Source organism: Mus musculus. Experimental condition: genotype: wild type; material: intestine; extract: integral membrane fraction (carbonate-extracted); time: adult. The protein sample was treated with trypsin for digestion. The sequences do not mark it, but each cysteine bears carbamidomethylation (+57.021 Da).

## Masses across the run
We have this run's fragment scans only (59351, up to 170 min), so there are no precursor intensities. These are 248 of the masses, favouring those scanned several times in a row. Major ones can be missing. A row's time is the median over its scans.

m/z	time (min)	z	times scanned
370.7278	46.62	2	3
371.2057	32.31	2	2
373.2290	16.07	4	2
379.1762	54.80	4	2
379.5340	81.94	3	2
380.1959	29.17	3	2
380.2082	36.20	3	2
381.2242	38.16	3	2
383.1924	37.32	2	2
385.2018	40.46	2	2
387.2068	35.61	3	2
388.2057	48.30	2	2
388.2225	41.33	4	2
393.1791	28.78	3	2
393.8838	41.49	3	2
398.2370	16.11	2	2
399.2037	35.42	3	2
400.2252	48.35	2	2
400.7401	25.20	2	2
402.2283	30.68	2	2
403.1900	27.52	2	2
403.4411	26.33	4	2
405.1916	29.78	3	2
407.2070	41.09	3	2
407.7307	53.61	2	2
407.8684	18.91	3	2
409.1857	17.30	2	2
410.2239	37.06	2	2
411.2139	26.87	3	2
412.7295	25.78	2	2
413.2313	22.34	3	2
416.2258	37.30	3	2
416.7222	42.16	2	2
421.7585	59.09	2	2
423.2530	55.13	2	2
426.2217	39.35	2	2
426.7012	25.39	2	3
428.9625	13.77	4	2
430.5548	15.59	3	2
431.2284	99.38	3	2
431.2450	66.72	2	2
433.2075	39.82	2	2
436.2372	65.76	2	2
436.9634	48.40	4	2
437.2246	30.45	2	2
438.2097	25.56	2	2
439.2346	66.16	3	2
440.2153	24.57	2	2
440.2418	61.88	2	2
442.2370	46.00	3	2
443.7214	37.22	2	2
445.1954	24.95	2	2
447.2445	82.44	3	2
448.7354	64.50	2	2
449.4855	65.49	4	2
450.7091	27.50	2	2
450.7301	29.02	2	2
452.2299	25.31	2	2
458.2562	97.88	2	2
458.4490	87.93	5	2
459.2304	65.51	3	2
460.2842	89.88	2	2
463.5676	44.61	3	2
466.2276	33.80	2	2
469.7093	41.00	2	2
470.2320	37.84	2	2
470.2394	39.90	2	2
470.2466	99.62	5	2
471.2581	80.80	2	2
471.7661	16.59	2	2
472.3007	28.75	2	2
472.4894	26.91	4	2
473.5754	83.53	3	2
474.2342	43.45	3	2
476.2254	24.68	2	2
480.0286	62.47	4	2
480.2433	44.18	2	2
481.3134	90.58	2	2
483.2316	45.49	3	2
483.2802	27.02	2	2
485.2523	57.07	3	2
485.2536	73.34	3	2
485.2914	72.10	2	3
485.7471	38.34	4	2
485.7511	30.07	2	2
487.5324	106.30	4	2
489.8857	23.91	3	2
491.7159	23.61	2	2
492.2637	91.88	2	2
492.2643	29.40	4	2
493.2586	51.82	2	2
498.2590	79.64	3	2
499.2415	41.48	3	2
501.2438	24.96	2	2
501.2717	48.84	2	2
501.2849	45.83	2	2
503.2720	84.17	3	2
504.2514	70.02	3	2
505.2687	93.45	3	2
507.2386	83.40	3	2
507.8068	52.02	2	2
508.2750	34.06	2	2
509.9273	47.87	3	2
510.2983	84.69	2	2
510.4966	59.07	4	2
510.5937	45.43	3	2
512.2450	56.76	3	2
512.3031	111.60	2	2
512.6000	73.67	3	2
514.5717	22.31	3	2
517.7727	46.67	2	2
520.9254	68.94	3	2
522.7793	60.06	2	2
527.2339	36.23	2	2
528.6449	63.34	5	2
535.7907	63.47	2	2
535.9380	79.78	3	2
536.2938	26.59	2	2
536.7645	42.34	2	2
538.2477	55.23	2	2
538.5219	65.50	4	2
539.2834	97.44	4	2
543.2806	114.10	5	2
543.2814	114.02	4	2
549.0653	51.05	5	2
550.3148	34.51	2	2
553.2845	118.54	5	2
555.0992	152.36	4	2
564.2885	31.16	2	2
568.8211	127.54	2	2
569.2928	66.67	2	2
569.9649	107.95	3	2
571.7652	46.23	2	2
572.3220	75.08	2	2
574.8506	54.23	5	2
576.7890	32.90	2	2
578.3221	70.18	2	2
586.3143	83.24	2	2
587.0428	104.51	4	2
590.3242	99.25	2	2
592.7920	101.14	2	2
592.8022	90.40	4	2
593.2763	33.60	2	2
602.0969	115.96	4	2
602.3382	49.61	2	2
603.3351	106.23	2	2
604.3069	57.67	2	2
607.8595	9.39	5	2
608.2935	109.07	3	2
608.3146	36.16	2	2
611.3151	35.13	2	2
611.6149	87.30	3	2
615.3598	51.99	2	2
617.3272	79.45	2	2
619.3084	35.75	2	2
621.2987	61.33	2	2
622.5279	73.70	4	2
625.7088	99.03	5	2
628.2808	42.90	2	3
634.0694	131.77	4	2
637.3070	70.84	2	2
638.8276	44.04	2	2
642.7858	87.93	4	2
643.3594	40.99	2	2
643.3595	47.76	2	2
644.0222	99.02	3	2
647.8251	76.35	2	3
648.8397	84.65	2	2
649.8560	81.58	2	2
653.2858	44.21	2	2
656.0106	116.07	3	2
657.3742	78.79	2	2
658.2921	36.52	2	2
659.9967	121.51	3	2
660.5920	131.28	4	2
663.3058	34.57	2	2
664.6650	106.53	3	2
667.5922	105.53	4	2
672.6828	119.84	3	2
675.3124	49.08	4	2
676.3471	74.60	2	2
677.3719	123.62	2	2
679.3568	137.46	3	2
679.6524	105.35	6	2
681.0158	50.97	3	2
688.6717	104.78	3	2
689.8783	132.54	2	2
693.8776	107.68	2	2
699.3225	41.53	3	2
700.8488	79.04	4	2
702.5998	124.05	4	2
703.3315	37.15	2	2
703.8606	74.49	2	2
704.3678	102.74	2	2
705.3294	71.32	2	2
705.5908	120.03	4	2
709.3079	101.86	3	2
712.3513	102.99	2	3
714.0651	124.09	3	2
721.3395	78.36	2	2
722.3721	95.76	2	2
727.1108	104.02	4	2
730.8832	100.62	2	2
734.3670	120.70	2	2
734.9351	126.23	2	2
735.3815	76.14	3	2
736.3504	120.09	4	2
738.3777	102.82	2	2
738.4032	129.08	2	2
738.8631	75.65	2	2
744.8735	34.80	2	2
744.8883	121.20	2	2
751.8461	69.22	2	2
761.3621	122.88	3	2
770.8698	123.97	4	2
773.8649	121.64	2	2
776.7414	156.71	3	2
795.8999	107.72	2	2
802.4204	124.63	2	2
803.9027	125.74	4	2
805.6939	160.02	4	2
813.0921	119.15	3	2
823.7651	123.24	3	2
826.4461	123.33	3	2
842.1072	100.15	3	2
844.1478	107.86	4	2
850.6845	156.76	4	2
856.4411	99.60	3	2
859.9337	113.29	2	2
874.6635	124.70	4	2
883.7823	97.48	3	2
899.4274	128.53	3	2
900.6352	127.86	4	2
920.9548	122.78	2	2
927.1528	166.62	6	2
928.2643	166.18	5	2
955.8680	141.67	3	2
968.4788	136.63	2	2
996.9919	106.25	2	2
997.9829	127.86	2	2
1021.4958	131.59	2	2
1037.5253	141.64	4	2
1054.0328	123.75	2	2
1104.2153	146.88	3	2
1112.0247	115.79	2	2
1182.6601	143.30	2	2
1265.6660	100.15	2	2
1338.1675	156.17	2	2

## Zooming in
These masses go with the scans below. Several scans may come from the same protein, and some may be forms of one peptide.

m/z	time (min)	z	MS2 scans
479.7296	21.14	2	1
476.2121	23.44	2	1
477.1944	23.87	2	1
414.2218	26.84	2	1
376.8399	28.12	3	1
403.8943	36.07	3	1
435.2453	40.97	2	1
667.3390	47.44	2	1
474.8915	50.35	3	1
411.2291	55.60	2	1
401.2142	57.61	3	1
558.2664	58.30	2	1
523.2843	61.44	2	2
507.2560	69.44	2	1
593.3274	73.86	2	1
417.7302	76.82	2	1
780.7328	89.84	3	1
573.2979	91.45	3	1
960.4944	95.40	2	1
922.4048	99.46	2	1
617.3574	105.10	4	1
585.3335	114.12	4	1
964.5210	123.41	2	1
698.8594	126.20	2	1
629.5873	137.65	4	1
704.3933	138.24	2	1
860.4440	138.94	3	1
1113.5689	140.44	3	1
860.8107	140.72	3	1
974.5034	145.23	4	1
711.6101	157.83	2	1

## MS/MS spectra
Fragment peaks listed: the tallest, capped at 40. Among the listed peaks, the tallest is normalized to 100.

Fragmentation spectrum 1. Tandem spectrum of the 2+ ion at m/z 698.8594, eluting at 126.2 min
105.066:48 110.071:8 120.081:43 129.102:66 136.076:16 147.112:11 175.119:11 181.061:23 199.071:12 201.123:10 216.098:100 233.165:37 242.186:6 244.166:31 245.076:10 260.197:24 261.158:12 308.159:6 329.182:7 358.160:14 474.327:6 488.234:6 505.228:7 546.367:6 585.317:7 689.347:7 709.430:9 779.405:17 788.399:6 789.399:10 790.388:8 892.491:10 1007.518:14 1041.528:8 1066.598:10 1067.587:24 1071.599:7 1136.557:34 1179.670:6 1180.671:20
Peak labels: imm F at 120.08 | a2 at 233.17 | y9 at 1136.56 | y6 at 779.41 | IED internal at 358.16 | y8 at 1007.52 | b2 at 261.16 | y1 at 175.12 | y7 at 892.49 | b4 at 505.23
Ranking: {"FIEDLTENFLR": 0.99}

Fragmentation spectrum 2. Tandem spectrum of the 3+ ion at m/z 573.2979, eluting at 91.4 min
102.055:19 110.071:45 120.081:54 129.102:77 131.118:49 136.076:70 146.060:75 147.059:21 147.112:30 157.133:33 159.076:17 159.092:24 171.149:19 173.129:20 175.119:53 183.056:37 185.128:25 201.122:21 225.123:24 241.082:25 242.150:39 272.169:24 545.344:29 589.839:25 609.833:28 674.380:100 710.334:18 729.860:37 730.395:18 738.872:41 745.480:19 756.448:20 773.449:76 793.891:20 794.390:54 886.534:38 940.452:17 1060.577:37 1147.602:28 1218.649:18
Peak labels: no assignments
Ranking: unknown

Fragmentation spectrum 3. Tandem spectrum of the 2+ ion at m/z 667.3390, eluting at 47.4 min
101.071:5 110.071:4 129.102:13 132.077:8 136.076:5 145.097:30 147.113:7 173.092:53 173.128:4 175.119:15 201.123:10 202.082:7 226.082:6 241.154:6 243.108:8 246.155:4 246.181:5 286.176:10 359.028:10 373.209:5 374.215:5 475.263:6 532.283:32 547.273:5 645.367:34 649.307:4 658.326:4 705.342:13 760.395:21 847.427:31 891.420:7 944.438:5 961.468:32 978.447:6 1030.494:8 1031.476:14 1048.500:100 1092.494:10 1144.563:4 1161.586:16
Peak labels: y10 at 1048.50 | b2 at 173.09 | y6 at 645.37 | y5 at 532.28 | y9 at 961.47 | y8 at 847.43 | a2 at 145.10 | y7 at 760.40 | y11 at 1161.59 | y1 at 175.12 | y10-NH3 at 1031.48 | b3 at 286.18 | IS internal at 201.12 | y10-H2O at 1030.49 | SN internal at 202.08 | y4 at 475.26 | y3 at 374.22 | y9-NH3 at 944.44 | b4 at 373.21 | imm Q at 101.07 | y2 at 246.16 | IS-CO internal at 173.13 | y11-NH3 at 1144.56
Ranking: {"TAISNSDLGTQAR": 0.99}
Likely interfering peptide: NQNSWGTGEDVK/2 at m/z 667.80, with y1 at 147.11 | b2 at 243.11 | y2 at 246.18 | y5 at 547.27 | y7 at 705.34 | y8 at 891.42 | y9 at 978.45 | y10 at 1092.49

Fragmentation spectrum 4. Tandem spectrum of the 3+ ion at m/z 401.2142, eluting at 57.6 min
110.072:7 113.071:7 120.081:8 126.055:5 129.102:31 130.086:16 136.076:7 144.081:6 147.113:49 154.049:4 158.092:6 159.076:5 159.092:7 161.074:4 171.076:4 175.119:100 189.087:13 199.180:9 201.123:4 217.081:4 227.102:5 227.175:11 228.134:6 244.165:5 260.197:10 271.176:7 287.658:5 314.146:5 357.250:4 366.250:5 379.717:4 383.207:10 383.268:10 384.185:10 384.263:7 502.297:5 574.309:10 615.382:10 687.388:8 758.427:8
Peak labels: y1 at 175.12 | a2 at 189.09 | y4 at 574.31 | y6 at 758.43 | y5 at 687.39 | imm Y at 136.08 | imm H at 110.07 | y1-NH3 at 158.09 | GAV internal at 228.13 | y4^2 at 287.66 | b2 at 217.08 | y6^2 at 379.72
Ranking: {"SEGAVALHVYR": 0.95}

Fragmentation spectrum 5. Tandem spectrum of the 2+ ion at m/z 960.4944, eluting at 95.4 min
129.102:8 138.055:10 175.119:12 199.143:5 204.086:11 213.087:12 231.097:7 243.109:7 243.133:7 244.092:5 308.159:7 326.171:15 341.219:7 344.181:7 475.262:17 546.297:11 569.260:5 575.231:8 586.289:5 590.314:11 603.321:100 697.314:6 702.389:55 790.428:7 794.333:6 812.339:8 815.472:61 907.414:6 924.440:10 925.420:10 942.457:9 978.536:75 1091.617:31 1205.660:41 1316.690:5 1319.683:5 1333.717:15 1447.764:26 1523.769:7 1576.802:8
Peak labels: y6 at 603.32 | y9 at 978.54 | y8 at 815.47 | y7 at 702.39 | y11 at 1205.66 | y10 at 1091.62 | y13 at 1447.76 | y4 at 475.26 | b3-H2O at 326.17 | y12 at 1333.72 | b2-H2O at 213.09 | y1 at 175.12 | y5 at 546.30 | b8-H2O at 924.44 | b8-NH3 at 925.42 | b8 at 942.46 | y14 at 1576.80 | b7-NH3 at 812.34 | NQ internal at 243.11 | LVGA internal at 341.22 | LE internal at 243.13 | b3 at 344.18 | b2 at 231.10 | b6-H2O at 697.31 | y6-NH3 at 586.29 | b5-H2O at 569.26 | EN internal at 244.09 | y12-NH3 at 1316.69
Ranking: {"ETLENQNLYLVGASNVR": 0.99}

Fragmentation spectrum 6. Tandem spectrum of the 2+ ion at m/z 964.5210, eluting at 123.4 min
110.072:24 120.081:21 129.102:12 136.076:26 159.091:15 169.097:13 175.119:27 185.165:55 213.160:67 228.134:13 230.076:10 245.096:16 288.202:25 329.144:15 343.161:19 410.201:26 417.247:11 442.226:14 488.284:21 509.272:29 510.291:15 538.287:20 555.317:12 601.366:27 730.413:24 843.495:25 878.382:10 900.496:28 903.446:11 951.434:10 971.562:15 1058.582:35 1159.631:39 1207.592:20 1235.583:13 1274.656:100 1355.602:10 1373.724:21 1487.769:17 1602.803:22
Peak labels: y11 at 1274.66 | b2 at 213.16 | a2 at 185.17 | y10 at 1159.63 | y9 at 1058.58 | y5 at 601.37 | y1 at 175.12 | y2 at 288.20 | y7 at 843.50 | y6 at 730.41 | y14 at 1602.80 | y12 at 1373.72 | y4 at 488.28 | b5-NH3 at 538.29 | LDN internal at 343.16 | y13 at 1487.77 | y8 at 971.56 | DNV internal at 329.14 | LDNV internal at 442.23 | b5 at 555.32 | y3 at 417.25 | DN internal at 230.08
Ranking: {"VLLDNVDTSQLELAELR": 0.99}

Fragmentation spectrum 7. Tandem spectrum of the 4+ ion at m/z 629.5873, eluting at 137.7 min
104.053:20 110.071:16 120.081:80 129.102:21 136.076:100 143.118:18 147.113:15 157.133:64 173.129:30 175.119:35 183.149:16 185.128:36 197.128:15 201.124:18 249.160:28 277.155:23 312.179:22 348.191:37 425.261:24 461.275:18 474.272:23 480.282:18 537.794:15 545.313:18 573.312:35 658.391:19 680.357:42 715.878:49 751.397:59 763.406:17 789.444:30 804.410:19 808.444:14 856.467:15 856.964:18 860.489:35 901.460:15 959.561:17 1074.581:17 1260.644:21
Peak labels: imm Y at 136.08 | a2 at 157.13 | y14^2 at 751.40 | y13^2 at 715.88 | y12^2 at 680.36 | b3 at 348.19 | b2 at 185.13 | y1 at 175.12 | y7 at 860.49 | y10^2 at 573.31 | y6 at 789.44 | LY-CO internal at 249.16 | y3 at 425.26 | LY internal at 277.16 | y2 at 312.18 | y11 at 1260.64 | b7 at 804.41 | y8^2 at 480.28 | b4 at 461.28 | y16^2+i at 856.96 | y9 at 1074.58 | y8 at 959.56 | imm H at 110.07 | y9^2 at 537.79 | b8 at 901.46 | y16^2 at 856.47
Ranking: {"ALYLLDDPLAAVDADVANHLLHR": 0.99}

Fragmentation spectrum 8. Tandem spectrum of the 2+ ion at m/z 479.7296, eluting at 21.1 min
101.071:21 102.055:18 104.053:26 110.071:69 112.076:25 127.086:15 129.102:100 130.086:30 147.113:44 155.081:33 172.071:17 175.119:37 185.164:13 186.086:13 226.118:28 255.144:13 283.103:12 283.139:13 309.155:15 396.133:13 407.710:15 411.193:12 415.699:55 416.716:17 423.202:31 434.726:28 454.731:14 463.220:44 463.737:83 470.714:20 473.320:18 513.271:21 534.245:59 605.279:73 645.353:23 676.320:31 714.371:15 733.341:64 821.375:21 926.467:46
Peak labels: y6 at 605.28 | y8 at 733.34 | y5 at 534.25 | y9^2 at 415.70 | y1 at 175.12 | y7 at 676.32 | b3 at 226.12 | a2 at 101.07 | b4 at 283.14 | a4 at 255.14
Ranking: {"AGPGAAAGCAR": 0.99}

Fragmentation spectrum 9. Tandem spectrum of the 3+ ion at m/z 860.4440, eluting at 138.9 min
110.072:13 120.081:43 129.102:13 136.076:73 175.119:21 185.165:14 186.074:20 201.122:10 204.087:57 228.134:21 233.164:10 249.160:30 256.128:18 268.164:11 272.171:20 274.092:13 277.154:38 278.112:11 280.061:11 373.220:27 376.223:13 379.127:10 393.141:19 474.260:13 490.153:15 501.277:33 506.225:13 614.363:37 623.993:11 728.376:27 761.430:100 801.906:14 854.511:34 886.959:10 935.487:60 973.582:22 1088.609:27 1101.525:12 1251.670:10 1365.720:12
Peak labels: y6 at 761.43 | imm Y at 136.08 | imm F at 120.08 | b2 at 277.15 | y5 at 614.36 | y4 at 501.28 | a2 at 249.16 | y3 at 373.22 | y9 at 1088.61 | y8 at 973.58 | y1 at 175.12 | LN internal at 228.13 | y2 at 272.17 | YND internal at 393.14 | b3 at 376.22 | LNYD internal at 506.23 | y11 at 1365.72 | b9 at 1101.53 | YN internal at 278.11 | y10 at 1251.67
Ranking: {"LYVYNDGYLLNYDLVFLQTPR": 0.99}

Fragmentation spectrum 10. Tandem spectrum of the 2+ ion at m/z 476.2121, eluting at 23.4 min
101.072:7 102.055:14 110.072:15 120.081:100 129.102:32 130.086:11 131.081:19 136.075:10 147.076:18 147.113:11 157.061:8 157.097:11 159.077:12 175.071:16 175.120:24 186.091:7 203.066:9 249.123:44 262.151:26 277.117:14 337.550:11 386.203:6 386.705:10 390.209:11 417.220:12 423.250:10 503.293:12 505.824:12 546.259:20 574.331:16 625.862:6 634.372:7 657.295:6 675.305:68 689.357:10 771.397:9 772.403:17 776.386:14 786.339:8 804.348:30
Peak labels: imm F at 120.08 | y5 at 675.31 | a2 at 249.12 | y6 at 804.35 | y1 at 175.12 | y4 at 546.26 | imm E at 102.06 | b2 at 277.12 | y3 at 417.22 | y6-H2O at 786.34 | imm Q at 101.07 | y5-H2O at 657.30
Ranking: {"FEEENQR": 0.99}

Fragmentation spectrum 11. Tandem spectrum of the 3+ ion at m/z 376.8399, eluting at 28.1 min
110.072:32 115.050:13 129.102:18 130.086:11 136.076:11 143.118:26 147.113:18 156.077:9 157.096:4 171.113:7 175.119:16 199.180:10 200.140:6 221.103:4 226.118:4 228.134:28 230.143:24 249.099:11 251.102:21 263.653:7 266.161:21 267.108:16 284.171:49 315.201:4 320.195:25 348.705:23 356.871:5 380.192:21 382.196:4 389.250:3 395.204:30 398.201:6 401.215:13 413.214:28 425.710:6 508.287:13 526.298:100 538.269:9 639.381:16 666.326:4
Peak labels: imm H at 110.07 | a2 at 251.10 | y1 at 175.12 | y3 at 401.22 | imm Y at 136.08 | y4 at 538.27 | y7^2 at 425.71 | y5 at 666.33 | y6^2 at 382.20
Ranking: {"DYSPQHPER": 0.99}

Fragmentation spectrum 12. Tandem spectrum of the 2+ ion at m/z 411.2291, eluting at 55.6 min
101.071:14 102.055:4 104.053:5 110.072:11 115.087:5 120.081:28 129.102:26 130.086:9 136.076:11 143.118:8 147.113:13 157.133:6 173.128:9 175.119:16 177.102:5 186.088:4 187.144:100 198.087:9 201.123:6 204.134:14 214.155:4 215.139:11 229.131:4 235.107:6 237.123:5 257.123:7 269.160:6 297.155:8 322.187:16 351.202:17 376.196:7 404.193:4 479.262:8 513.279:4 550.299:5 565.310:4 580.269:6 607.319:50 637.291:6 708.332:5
Peak labels: a2 at 187.14 | y7 at 607.32 | imm F at 120.08 | y1-H2O at 129.10 | y3 at 351.20 | y2 at 204.13 | y1 at 147.11 | b2 at 215.14 | y1-NH3 at 130.09 | y5 at 479.26 | GAGA internal at 257.12 | y6 at 550.30 | GAG internal at 186.09
Ranking: {"TLGAGAFGK": 0.99}

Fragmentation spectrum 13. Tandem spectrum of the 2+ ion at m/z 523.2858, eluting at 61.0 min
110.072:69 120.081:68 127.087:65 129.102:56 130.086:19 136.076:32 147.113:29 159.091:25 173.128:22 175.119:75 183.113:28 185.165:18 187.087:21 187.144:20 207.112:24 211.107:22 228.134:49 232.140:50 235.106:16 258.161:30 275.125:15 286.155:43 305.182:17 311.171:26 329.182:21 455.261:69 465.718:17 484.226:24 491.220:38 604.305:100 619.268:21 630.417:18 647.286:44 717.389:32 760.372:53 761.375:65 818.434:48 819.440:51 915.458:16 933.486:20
Peak labels: y5 at 604.31 | y1 at 175.12 | b2 at 228.13 | y7 at 818.43 | y4 at 491.22 | y6 at 717.39 | b3-H2O at 311.17 | b2-NH3 at 211.11 | b3 at 329.18 | y8-NH3 at 915.46
Ranking: {"LNTILNSDR": 0.99}

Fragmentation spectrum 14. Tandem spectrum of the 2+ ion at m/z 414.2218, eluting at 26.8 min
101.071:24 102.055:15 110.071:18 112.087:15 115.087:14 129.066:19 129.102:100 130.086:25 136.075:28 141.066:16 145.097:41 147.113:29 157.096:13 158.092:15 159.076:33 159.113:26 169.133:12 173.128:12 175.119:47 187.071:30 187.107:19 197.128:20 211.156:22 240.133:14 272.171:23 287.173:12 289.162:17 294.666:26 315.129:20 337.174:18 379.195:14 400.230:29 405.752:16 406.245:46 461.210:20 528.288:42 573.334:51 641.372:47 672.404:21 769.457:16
Peak labels: y1 at 175.12 | y5 at 641.37 | y4 at 528.29 | a2 at 159.08 | b2 at 187.07 | y3 at 400.23 | imm Q at 101.07 | y2 at 272.17 | imm E at 102.06 | y1-NH3 at 158.09 | imm R-NH3 at 112.09
Ranking: {"GELQQPR": 0.99}

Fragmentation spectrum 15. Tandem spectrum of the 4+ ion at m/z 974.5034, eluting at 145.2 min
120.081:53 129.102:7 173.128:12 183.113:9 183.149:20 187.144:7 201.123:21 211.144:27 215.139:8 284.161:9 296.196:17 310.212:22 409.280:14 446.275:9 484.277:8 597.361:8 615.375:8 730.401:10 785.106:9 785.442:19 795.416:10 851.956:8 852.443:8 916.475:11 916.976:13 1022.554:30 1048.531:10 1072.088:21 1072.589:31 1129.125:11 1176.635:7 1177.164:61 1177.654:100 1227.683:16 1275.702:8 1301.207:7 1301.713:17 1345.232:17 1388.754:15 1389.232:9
Peak labels: y20^2 at 1177.16 | imm F at 120.08 | y18^2+i at 1072.59 | y17^2 at 1022.55 | PL internal at 211.14 | PLV internal at 310.21 | b2 at 201.12 | y18^2 at 1072.09 | PL-CO internal at 183.15 | y20^3+i at 785.44 | b3-H2O at 296.20 | y22^2+i at 1301.71 | y21^2 at 1227.68 | PLVV internal at 409.28 | y15^2+i at 916.98 | a2 at 173.13 | y15^2 at 916.48 | y13^2 at 795.42 | y8 at 1048.53 | b7 at 730.40 | b2-H2O at 183.11 | y20^3 at 785.11 | y3 at 446.28 | b6-H2O at 597.36 | y14^2 at 851.96 | b6 at 615.38 | b5-H2O at 484.28 | TL internal at 215.14 | y10 at 1275.70 | y9 at 1176.64 | y22^2 at 1301.21 | y1-H2O at 129.10 | TL-CO internal at 187.14
Ranking: {"VTLSTLDTCESSFTPLVVIELAQDVKDETKEWLK": 0.90}

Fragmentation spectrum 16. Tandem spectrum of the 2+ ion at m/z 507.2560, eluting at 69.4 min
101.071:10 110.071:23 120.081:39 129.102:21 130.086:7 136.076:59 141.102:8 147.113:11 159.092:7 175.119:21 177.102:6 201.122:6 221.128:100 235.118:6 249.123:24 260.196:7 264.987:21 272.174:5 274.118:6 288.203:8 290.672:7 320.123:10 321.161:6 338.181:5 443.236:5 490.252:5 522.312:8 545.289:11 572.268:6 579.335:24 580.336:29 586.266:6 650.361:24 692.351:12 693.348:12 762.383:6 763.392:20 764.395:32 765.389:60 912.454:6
Peak labels: a2 at 221.13 | y6 at 765.39 | imm Y at 136.08 | imm F at 120.08 | y5 at 650.36 | b2 at 249.12 | y1 at 175.12 | imm Q at 101.07 | y7 at 912.45 | y2 at 338.18
Ranking: {"TFDAQLYR": 0.99}

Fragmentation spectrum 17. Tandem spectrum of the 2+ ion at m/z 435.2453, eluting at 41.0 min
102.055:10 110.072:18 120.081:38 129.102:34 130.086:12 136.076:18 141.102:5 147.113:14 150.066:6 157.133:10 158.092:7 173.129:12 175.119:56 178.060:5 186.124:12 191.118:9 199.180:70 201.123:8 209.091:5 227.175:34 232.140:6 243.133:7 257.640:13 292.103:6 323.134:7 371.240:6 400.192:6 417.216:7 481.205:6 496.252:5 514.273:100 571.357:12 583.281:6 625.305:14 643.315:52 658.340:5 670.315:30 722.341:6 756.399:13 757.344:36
Peak labels: y5 at 514.27 | a2 at 199.18 | y1 at 175.12 | y6 at 643.32 | b2 at 227.18 | y6-H2O at 625.31 | y5^2 at 257.64 | y7 at 756.40 | imm E at 102.06 | y1-NH3 at 158.09 | y4 at 417.22 | LE internal at 243.13 | y2 at 232.14 | y4-NH3 at 400.19
Ranking: {"LLEPNAGR": 0.99}

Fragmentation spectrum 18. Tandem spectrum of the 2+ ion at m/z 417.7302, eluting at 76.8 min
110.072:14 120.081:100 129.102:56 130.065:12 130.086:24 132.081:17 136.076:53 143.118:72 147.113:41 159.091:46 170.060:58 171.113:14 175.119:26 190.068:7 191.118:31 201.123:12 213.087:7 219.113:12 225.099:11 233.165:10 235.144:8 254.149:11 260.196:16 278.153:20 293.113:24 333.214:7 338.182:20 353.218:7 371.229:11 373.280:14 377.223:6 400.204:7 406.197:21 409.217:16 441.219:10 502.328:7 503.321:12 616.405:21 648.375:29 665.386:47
Peak labels: y1-H2O at 129.10 | imm W at 159.09 | y1 at 147.11 | y6 at 648.38 | y1-NH3 at 130.09 | y2 at 278.15 | prec-NH3^2 at 409.22 | y3 at 377.22
Ranking: {"WGTLVMK": 0.99}

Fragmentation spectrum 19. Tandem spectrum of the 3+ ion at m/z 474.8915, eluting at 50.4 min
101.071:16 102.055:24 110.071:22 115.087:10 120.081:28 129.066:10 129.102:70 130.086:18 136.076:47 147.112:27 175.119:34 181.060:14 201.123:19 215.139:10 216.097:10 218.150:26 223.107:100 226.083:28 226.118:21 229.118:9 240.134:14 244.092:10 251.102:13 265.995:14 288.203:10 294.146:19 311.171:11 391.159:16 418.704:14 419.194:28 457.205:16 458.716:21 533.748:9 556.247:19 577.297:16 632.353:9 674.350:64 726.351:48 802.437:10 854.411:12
Peak labels: y6 at 726.35 | y1 at 175.12 | b2-H2O at 226.08 | y3 at 419.19 | a1 at 102.06 | imm H at 110.07 | y4 at 556.25 | imm Q at 101.07 | y7-H2O^2 at 418.70 | y7 at 854.41 | b2 at 244.09 | a2 at 216.10 | y9^2 at 533.75
Ranking: {"ENLDPQGLHEDR": 0.99}

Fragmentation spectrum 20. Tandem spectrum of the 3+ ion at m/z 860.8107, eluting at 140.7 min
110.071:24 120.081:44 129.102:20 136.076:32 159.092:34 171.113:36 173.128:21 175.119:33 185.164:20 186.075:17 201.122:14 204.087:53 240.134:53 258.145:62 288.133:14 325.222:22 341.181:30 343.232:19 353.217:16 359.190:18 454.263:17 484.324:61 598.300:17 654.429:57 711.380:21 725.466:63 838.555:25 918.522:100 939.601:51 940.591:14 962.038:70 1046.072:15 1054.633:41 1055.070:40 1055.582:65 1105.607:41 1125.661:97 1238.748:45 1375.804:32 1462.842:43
Peak labels: y17^2 at 918.52 | y11 at 1125.66 | y18^2 at 962.04 | y7 at 725.47 | b3 at 258.15 | y4 at 484.32 | y6 at 654.43 | b3-H2O at 240.13 | y9 at 939.60 | y12 at 1238.75 | y14 at 1462.84 | y10 at 1054.63 | y20^2 at 1105.61 | y19^2 at 1055.07 | b2 at 171.11 | imm W at 159.09 | y1 at 175.12 | y13 at 1375.80 | imm Y at 136.08 | y8 at 838.56 | imm H at 110.07 | SL-CO internal at 173.13 | PLYSHL internal at 711.38 | GSLT internal at 359.19 | PLYSH internal at 598.30 | b5-H2O at 454.26 | b4-H2O at 353.22 | y19-H2O^2 at 1046.07 | SL internal at 201.12 | TW internal at 288.13
Ranking: {"LGSLTWSPLYSHLADTLAGLPVLR": 0.99}

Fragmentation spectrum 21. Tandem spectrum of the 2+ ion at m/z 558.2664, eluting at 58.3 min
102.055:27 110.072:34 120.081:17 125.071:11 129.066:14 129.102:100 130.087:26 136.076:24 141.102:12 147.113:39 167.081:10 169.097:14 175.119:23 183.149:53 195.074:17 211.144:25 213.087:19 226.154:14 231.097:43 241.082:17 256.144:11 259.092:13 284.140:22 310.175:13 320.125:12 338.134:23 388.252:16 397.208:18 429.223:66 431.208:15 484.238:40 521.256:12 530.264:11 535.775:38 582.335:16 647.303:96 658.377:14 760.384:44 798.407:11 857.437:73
Peak labels: y1-H2O at 129.10 | y5 at 647.30 | y7 at 857.44 | y7^2 at 429.22 | PL-CO internal at 183.15 | y6 at 760.38 | a2 at 231.10 | y4 at 484.24 | y1 at 147.11 | a1 at 102.06 | y1-NH3 at 130.09 | PL internal at 211.14 | imm Y at 136.08 | b3-H2O at 338.13 | y3 at 397.21 | b2-H2O at 241.08 | y2 at 310.18 | b2 at 259.09
Ranking: {"EEPLYSSYK": 0.99}

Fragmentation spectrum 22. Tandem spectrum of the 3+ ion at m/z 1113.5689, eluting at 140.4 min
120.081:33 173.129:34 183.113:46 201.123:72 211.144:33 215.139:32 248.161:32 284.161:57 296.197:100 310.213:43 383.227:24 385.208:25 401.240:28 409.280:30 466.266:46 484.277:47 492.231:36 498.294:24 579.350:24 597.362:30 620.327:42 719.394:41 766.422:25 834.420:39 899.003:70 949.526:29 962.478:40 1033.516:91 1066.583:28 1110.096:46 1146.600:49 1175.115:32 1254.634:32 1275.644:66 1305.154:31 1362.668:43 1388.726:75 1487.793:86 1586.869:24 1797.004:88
Relative to scan 15, this peptide measures about 556.30 Da lighter. Shared peaks include that scan's b2. Moved by the same mass, divided by the ion's charge: that scan's y8 to 492.23 (y4 here), y9 to 620.33 (y5 here), y10 to 719.39 (y6 here), y20^2 to 899.00 (y16^2 here), y21^2 to 949.53 (y17^2 here).
Peak labels: b3-H2O at 296.20 | y9 at 1033.52 | y16 at 1797.00 | y13 at 1487.79 | y12 at 1388.73 | b2 at 201.12 | y16^2 at 899.00 | y11 at 1275.64 | y10 at 1146.60 | b5-H2O at 484.28 | b2-H2O at 183.11 | y20^2 at 1110.10 | y24^2 at 1362.67 | PLV internal at 310.21 | y5 at 620.33 | y6 at 719.39 | y8 at 962.48 | y7 at 834.42 | y4 at 492.23 | a2 at 173.13 | PL internal at 211.14 | imm F at 120.08 | y22^2 at 1254.63 | y2 at 248.16 | TL internal at 215.14 | y23^2 at 1305.15 | b6-H2O at 597.36 | PLVV internal at 409.28 | y17^2 at 949.53 | y19^2 at 1066.58 | b4 at 401.24 | b4-H2O at 383.23 | y14 at 1586.87
Ranking: {"VTLSTLDTCESSFTPLVVIELAQDVKDETK": 0.99}

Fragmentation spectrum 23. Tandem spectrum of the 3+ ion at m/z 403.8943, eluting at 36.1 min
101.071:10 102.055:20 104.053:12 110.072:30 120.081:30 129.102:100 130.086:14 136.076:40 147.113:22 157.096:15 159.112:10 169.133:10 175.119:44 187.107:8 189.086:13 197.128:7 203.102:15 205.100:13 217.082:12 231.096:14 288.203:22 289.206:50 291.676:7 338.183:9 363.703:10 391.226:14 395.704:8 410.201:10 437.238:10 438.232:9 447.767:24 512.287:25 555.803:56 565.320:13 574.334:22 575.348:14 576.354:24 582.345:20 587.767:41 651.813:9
Peak labels: y10^2 at 555.80 | y1 at 175.12 | y9^2 at 512.29 | y8^2 at 447.77 | y5 at 582.35 | imm E at 102.06 | y7^2 at 391.23 | y5-NH3 at 565.32 | imm Q at 101.07 | a2 at 159.11 | b2 at 187.11 | y5^2 at 291.68
Ranking: {"VSEIAQPGRPR": 0.99}

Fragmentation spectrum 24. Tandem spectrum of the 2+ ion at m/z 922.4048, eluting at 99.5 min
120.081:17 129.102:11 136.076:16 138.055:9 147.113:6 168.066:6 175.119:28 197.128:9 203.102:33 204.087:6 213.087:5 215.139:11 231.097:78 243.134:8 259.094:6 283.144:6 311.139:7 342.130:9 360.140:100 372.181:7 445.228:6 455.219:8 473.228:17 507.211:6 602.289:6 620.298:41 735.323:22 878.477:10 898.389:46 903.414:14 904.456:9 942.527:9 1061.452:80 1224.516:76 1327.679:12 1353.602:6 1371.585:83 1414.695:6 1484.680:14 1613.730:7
Peak labels: b3 at 360.14 | y10 at 1371.59 | y8 at 1061.45 | b2 at 231.10 | b9 at 1224.52 | y7 at 898.39 | b5 at 620.30 | a2 at 203.10 | y1 at 175.12 | y6 at 735.32 | imm F at 120.08 | b4 at 473.23 | imm Y at 136.08 | y11 at 1484.68 | EI-CO internal at 215.14 | b3-H2O at 342.13 | EI internal at 243.13 | b4-H2O at 455.22 | y12 at 1613.73 | FY internal at 311.14 | b5-H2O at 602.29 | EE internal at 259.09 | a4 at 445.23 | FY-CO internal at 283.14 | b2-H2O at 213.09
Ranking: {"TEEIFYYYDTNTER": 0.99}

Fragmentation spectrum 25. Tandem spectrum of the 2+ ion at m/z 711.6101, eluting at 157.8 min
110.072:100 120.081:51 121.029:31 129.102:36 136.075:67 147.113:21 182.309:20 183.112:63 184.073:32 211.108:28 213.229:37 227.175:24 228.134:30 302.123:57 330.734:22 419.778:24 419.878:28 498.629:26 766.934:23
Peak labels: no assignments
Ranking: not identified

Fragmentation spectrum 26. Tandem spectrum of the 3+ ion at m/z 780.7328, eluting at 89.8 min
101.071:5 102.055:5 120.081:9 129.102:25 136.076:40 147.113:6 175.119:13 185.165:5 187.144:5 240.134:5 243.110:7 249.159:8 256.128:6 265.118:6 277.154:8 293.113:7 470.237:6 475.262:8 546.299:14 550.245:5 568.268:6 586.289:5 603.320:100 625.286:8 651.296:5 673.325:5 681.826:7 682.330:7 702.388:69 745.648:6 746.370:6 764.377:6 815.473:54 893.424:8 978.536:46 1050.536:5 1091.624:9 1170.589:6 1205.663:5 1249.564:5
Against scan 5, the neutral mass is about 420.20 Da heavier. Recurring here: that scan's y4, y5, y6, y7, y8, y9, y10 and y11. Moved by the same mass: scan 5's b2 to 651.30 (b5 here), b3 to 764.38 (b6 here).
Peak labels: y6 at 603.32 | y7 at 702.39 | y8 at 815.47 | y9 at 978.54 | imm Y at 136.08 | y5 at 546.30 | y1 at 175.12 | y10 at 1091.62 | LY-CO internal at 249.16 | LY internal at 277.15 | y4 at 475.26 | b7 at 893.42 | b10^2 at 625.29 | b11^2+i at 682.33 | b2 at 293.11 | NQ internal at 243.11 | b11^2 at 681.83 | a2 at 265.12 | b9^2 at 568.27 | b6 at 764.38 | b6-H2O at 746.37 | prec^2 at 1170.59 | NQNL internal at 470.24 | b10 at 1249.56 | b4 at 550.25 | imm Q at 101.07 | y6-NH3 at 586.29 | y11 at 1205.66 | imm E at 102.06 | b5 at 651.30
Ranking: {"YEKETLENQNLYLVGASNVR": 0.99}

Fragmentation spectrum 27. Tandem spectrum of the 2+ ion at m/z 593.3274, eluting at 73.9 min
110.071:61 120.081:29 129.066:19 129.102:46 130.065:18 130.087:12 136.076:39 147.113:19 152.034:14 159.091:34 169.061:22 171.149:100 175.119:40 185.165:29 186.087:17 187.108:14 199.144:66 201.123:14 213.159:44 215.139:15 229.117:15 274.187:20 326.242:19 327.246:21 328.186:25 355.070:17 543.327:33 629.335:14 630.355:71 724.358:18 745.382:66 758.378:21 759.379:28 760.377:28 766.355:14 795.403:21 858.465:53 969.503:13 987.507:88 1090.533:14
Peak labels: a2 at 171.15 | y9 at 987.51 | y6 at 630.36 | y7 at 745.38 | b2 at 199.14 | y8 at 858.47 | y1 at 175.12 | y5 at 543.33 | b3 at 328.19 | VE internal at 229.12 | VE-CO internal at 201.12 | y9-H2O at 969.50
Ranking: {"VVELDSPSALR": 0.99}

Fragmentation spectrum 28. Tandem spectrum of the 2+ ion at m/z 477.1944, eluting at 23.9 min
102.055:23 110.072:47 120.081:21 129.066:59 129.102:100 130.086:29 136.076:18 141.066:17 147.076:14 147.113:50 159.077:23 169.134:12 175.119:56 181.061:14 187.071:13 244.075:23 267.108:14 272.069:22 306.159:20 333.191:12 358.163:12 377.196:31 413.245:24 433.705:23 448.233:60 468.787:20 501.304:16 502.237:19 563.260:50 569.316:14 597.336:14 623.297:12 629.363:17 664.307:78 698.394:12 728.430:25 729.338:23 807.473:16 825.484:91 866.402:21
Peak labels: y6 at 664.31 | y4 at 448.23 | y1 at 175.12 | y5 at 563.26 | y3 at 377.20 | a1 at 102.06 | b2-H2O at 272.07 | y2 at 306.16
Ranking: {"ECTDAAMR": 0.99}

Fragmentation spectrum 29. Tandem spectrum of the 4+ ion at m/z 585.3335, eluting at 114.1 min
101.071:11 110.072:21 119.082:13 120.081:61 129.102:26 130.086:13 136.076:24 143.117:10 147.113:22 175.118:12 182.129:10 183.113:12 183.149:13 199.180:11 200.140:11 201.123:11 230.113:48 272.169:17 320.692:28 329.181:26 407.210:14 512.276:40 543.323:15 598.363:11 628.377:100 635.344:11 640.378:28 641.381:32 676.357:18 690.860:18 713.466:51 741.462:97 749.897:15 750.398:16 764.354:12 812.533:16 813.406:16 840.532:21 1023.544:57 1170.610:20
Peak labels: b6 at 628.38 | b7 at 741.46 | imm F at 120.08 | y9 at 1023.54 | a7 at 713.47 | TQ internal at 230.11 | y9^2 at 512.28 | y1-H2O at 129.10 | VTQ internal at 329.18 | y1 at 147.11 | imm H at 110.07 | b8 at 840.53 | y10 at 1170.61 | y12-NH3^2 at 690.86 | y6 at 676.36 | y13^2+i at 750.40 | y7 at 813.41 | a8 at 812.53 | y13^2 at 749.90 | y7^2 at 407.21 | y1-NH3 at 130.09 | VT-H2O internal at 183.11 | VT internal at 201.12 | y11^2 at 635.34 | imm Q at 101.07
Ranking: {"RLLTSGIVTQVFPLHDTEALK": 0.90}

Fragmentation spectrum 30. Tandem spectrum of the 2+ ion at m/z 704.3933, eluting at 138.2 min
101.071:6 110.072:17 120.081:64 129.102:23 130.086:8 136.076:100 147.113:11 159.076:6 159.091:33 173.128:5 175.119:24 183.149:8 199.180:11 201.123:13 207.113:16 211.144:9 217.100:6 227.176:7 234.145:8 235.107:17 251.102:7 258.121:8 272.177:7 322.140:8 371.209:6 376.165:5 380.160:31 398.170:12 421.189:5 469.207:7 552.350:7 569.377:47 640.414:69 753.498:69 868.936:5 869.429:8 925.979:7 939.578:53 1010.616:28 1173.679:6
Peak labels: imm Y at 136.08 | y6 at 640.41 | y7 at 753.50 | imm F at 120.08 | y8 at 939.58 | y5 at 569.38 | imm W at 159.09 | b3-H2O at 380.16 | y9 at 1010.62 | y1 at 175.12 | b2 at 235.11 | a2 at 207.11 | b3 at 398.17 | LL-CO internal at 199.18 | PL internal at 211.14 | SYA internal at 322.14 | AW internal at 258.12 | PL-CO internal at 183.15 | LL internal at 227.18 | b4 at 469.21 | SY internal at 251.10 | y5-NH3 at 552.35 | AWL internal at 371.21 | b2-H2O at 217.10 | y10 at 1173.68 | YAW internal at 421.19
Ranking: {"FSYAWLAPLLAR": 0.99}

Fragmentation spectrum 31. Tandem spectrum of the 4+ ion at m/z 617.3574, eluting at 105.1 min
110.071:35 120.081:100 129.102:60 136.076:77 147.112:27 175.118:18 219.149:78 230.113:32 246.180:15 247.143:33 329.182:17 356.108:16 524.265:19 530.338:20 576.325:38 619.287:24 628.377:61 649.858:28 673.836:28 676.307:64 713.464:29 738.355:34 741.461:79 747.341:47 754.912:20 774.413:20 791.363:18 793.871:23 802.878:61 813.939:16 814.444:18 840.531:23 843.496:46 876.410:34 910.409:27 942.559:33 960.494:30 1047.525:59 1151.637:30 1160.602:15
Compared with scan 29, this peptide measures about 128.10 Da heavier. Recurring here: that scan's b6, b7, b8 and y1. Moved by the same mass, divided by the ion's charge: that scan's y9 to 1151.64 (y10 here), y9^2 to 576.33 (y10^2 here), y13^2 to 813.94 (y14^2 here).
Peak labels: imm F at 120.08 | b7 at 741.46 | b6 at 628.38 | y1-H2O at 129.10 | y10^2 at 576.33 | imm H at 110.07 | y10 at 1151.64 | a7 at 713.46 | y11^2 at 649.86 | y1 at 147.11 | b8 at 840.53 | y13-NH3^2 at 754.91 | y14^2+i at 814.44 | VTQ internal at 329.18 | y14^2 at 813.94
Ranking: {"RLLTSGIVTQVFPLHDTEALKK": 0.90}
Likely interfering peptide: KYPLLLDVYAGPCSQK/3 at m/z 617.99, with y5 at 619.29 | y6 at 676.31 | y7 at 747.34 | b7 at 843.50 | y8 at 910.41 | b8 at 942.56

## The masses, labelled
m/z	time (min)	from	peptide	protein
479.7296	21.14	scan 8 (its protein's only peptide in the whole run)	AGPGAAAGCAR	Mia2 (rests on one peptide)
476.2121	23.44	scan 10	FEEENQR	Abcc10
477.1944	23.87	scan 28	ECTDAAMR	Ano10
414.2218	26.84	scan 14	GELQQPR	Abcc10
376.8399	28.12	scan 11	DYSPQHPER	Olfm4
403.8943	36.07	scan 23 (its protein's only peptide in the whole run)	VSEIAQPGRPR	Bltp1 (rests on one peptide)
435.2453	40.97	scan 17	LLEPNAGR	Abcc10
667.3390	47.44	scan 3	TAISNSDLGTQAR	Apol10a
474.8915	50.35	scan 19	ENLDPQGLHEDR	Abcc10
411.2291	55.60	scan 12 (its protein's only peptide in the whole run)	TLGAGAFGK	Kit (or a close relative) (rests on one peptide)
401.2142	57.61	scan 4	SEGAVALHVYR	Abcc10
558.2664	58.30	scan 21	EEPLYSSYK	Ano10
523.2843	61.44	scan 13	LNTILNSDR	Abcc10
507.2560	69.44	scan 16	TFDAQLYR	Abcc10
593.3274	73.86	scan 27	VVELDSPSALR	Abcc10
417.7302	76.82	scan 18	WGTLVMK	Ano10
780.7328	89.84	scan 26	YEKETLENQNLYLVGASNVR	Ano10
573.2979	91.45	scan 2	unknown	-
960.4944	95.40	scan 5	ETLENQNLYLVGASNVR	Ano10
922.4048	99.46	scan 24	TEEIFYYYDTNTER	Olfm4
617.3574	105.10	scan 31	RLLTSGIVTQVFPLHDTEALKK	Ano10
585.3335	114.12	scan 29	RLLTSGIVTQVFPLHDTEALK	Ano10
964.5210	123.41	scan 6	VLLDNVDTSQLELAELR	Abcc10
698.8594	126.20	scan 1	FIEDLTENFLR	Apol10a
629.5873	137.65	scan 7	ALYLLDDPLAAVDADVANHLLHR	Abcc10
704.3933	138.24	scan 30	FSYAWLAPLLAR	Abcc10
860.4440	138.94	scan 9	LYVYNDGYLLNYDLVFLQTPR	Olfm4
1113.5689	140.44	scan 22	VTLSTLDTCESSFTPLVVIELAQDVKDETK	Ano10
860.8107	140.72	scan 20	LGSLTWSPLYSHLADTLAGLPVLR	Abcc10
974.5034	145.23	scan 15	VTLSTLDTCESSFTPLVVIELAQDVKDETKEWLK	Ano10
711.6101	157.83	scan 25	unknown	-

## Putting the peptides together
- Scans 1 and 3: 2 peptides of Apolipoprotein L 10A (Apol10a, Q8CCA5). These scans cover residues 21-31 and 237-249 of its 318 residues.
- Scans 4, 6, 7, 10, 13, 14, 16, 17, 19, 20, 27 and 30: 12 peptides of ATP-binding cassette sub-family C member 10 (Abcc10, Q8R4P9). These scans cover residues 225-236, 240-246, 690-697, 746-768, 866-876, 1100-1123, 1131-1137, 1305-1329, 1348-1359, 1449-1457 and 1466-1476 of its 1501 residues.
- Scans 5, 15, 18, 21, 22, 26, 28, 29 and 31: 9 peptides of Anoctamin-10 (Ano10, Q8BH79). These scans cover residues 3-36, 59-78, 91-98, 160-181, 272-278 and 301-309 of its 659 residues.
- Scans 9, 11 and 24: 3 peptides of Olfactomedin-4 (Olfm4, Q3UZZ4). These scans cover residues 269-277, 442-455 and 482-502 of its 505 residues.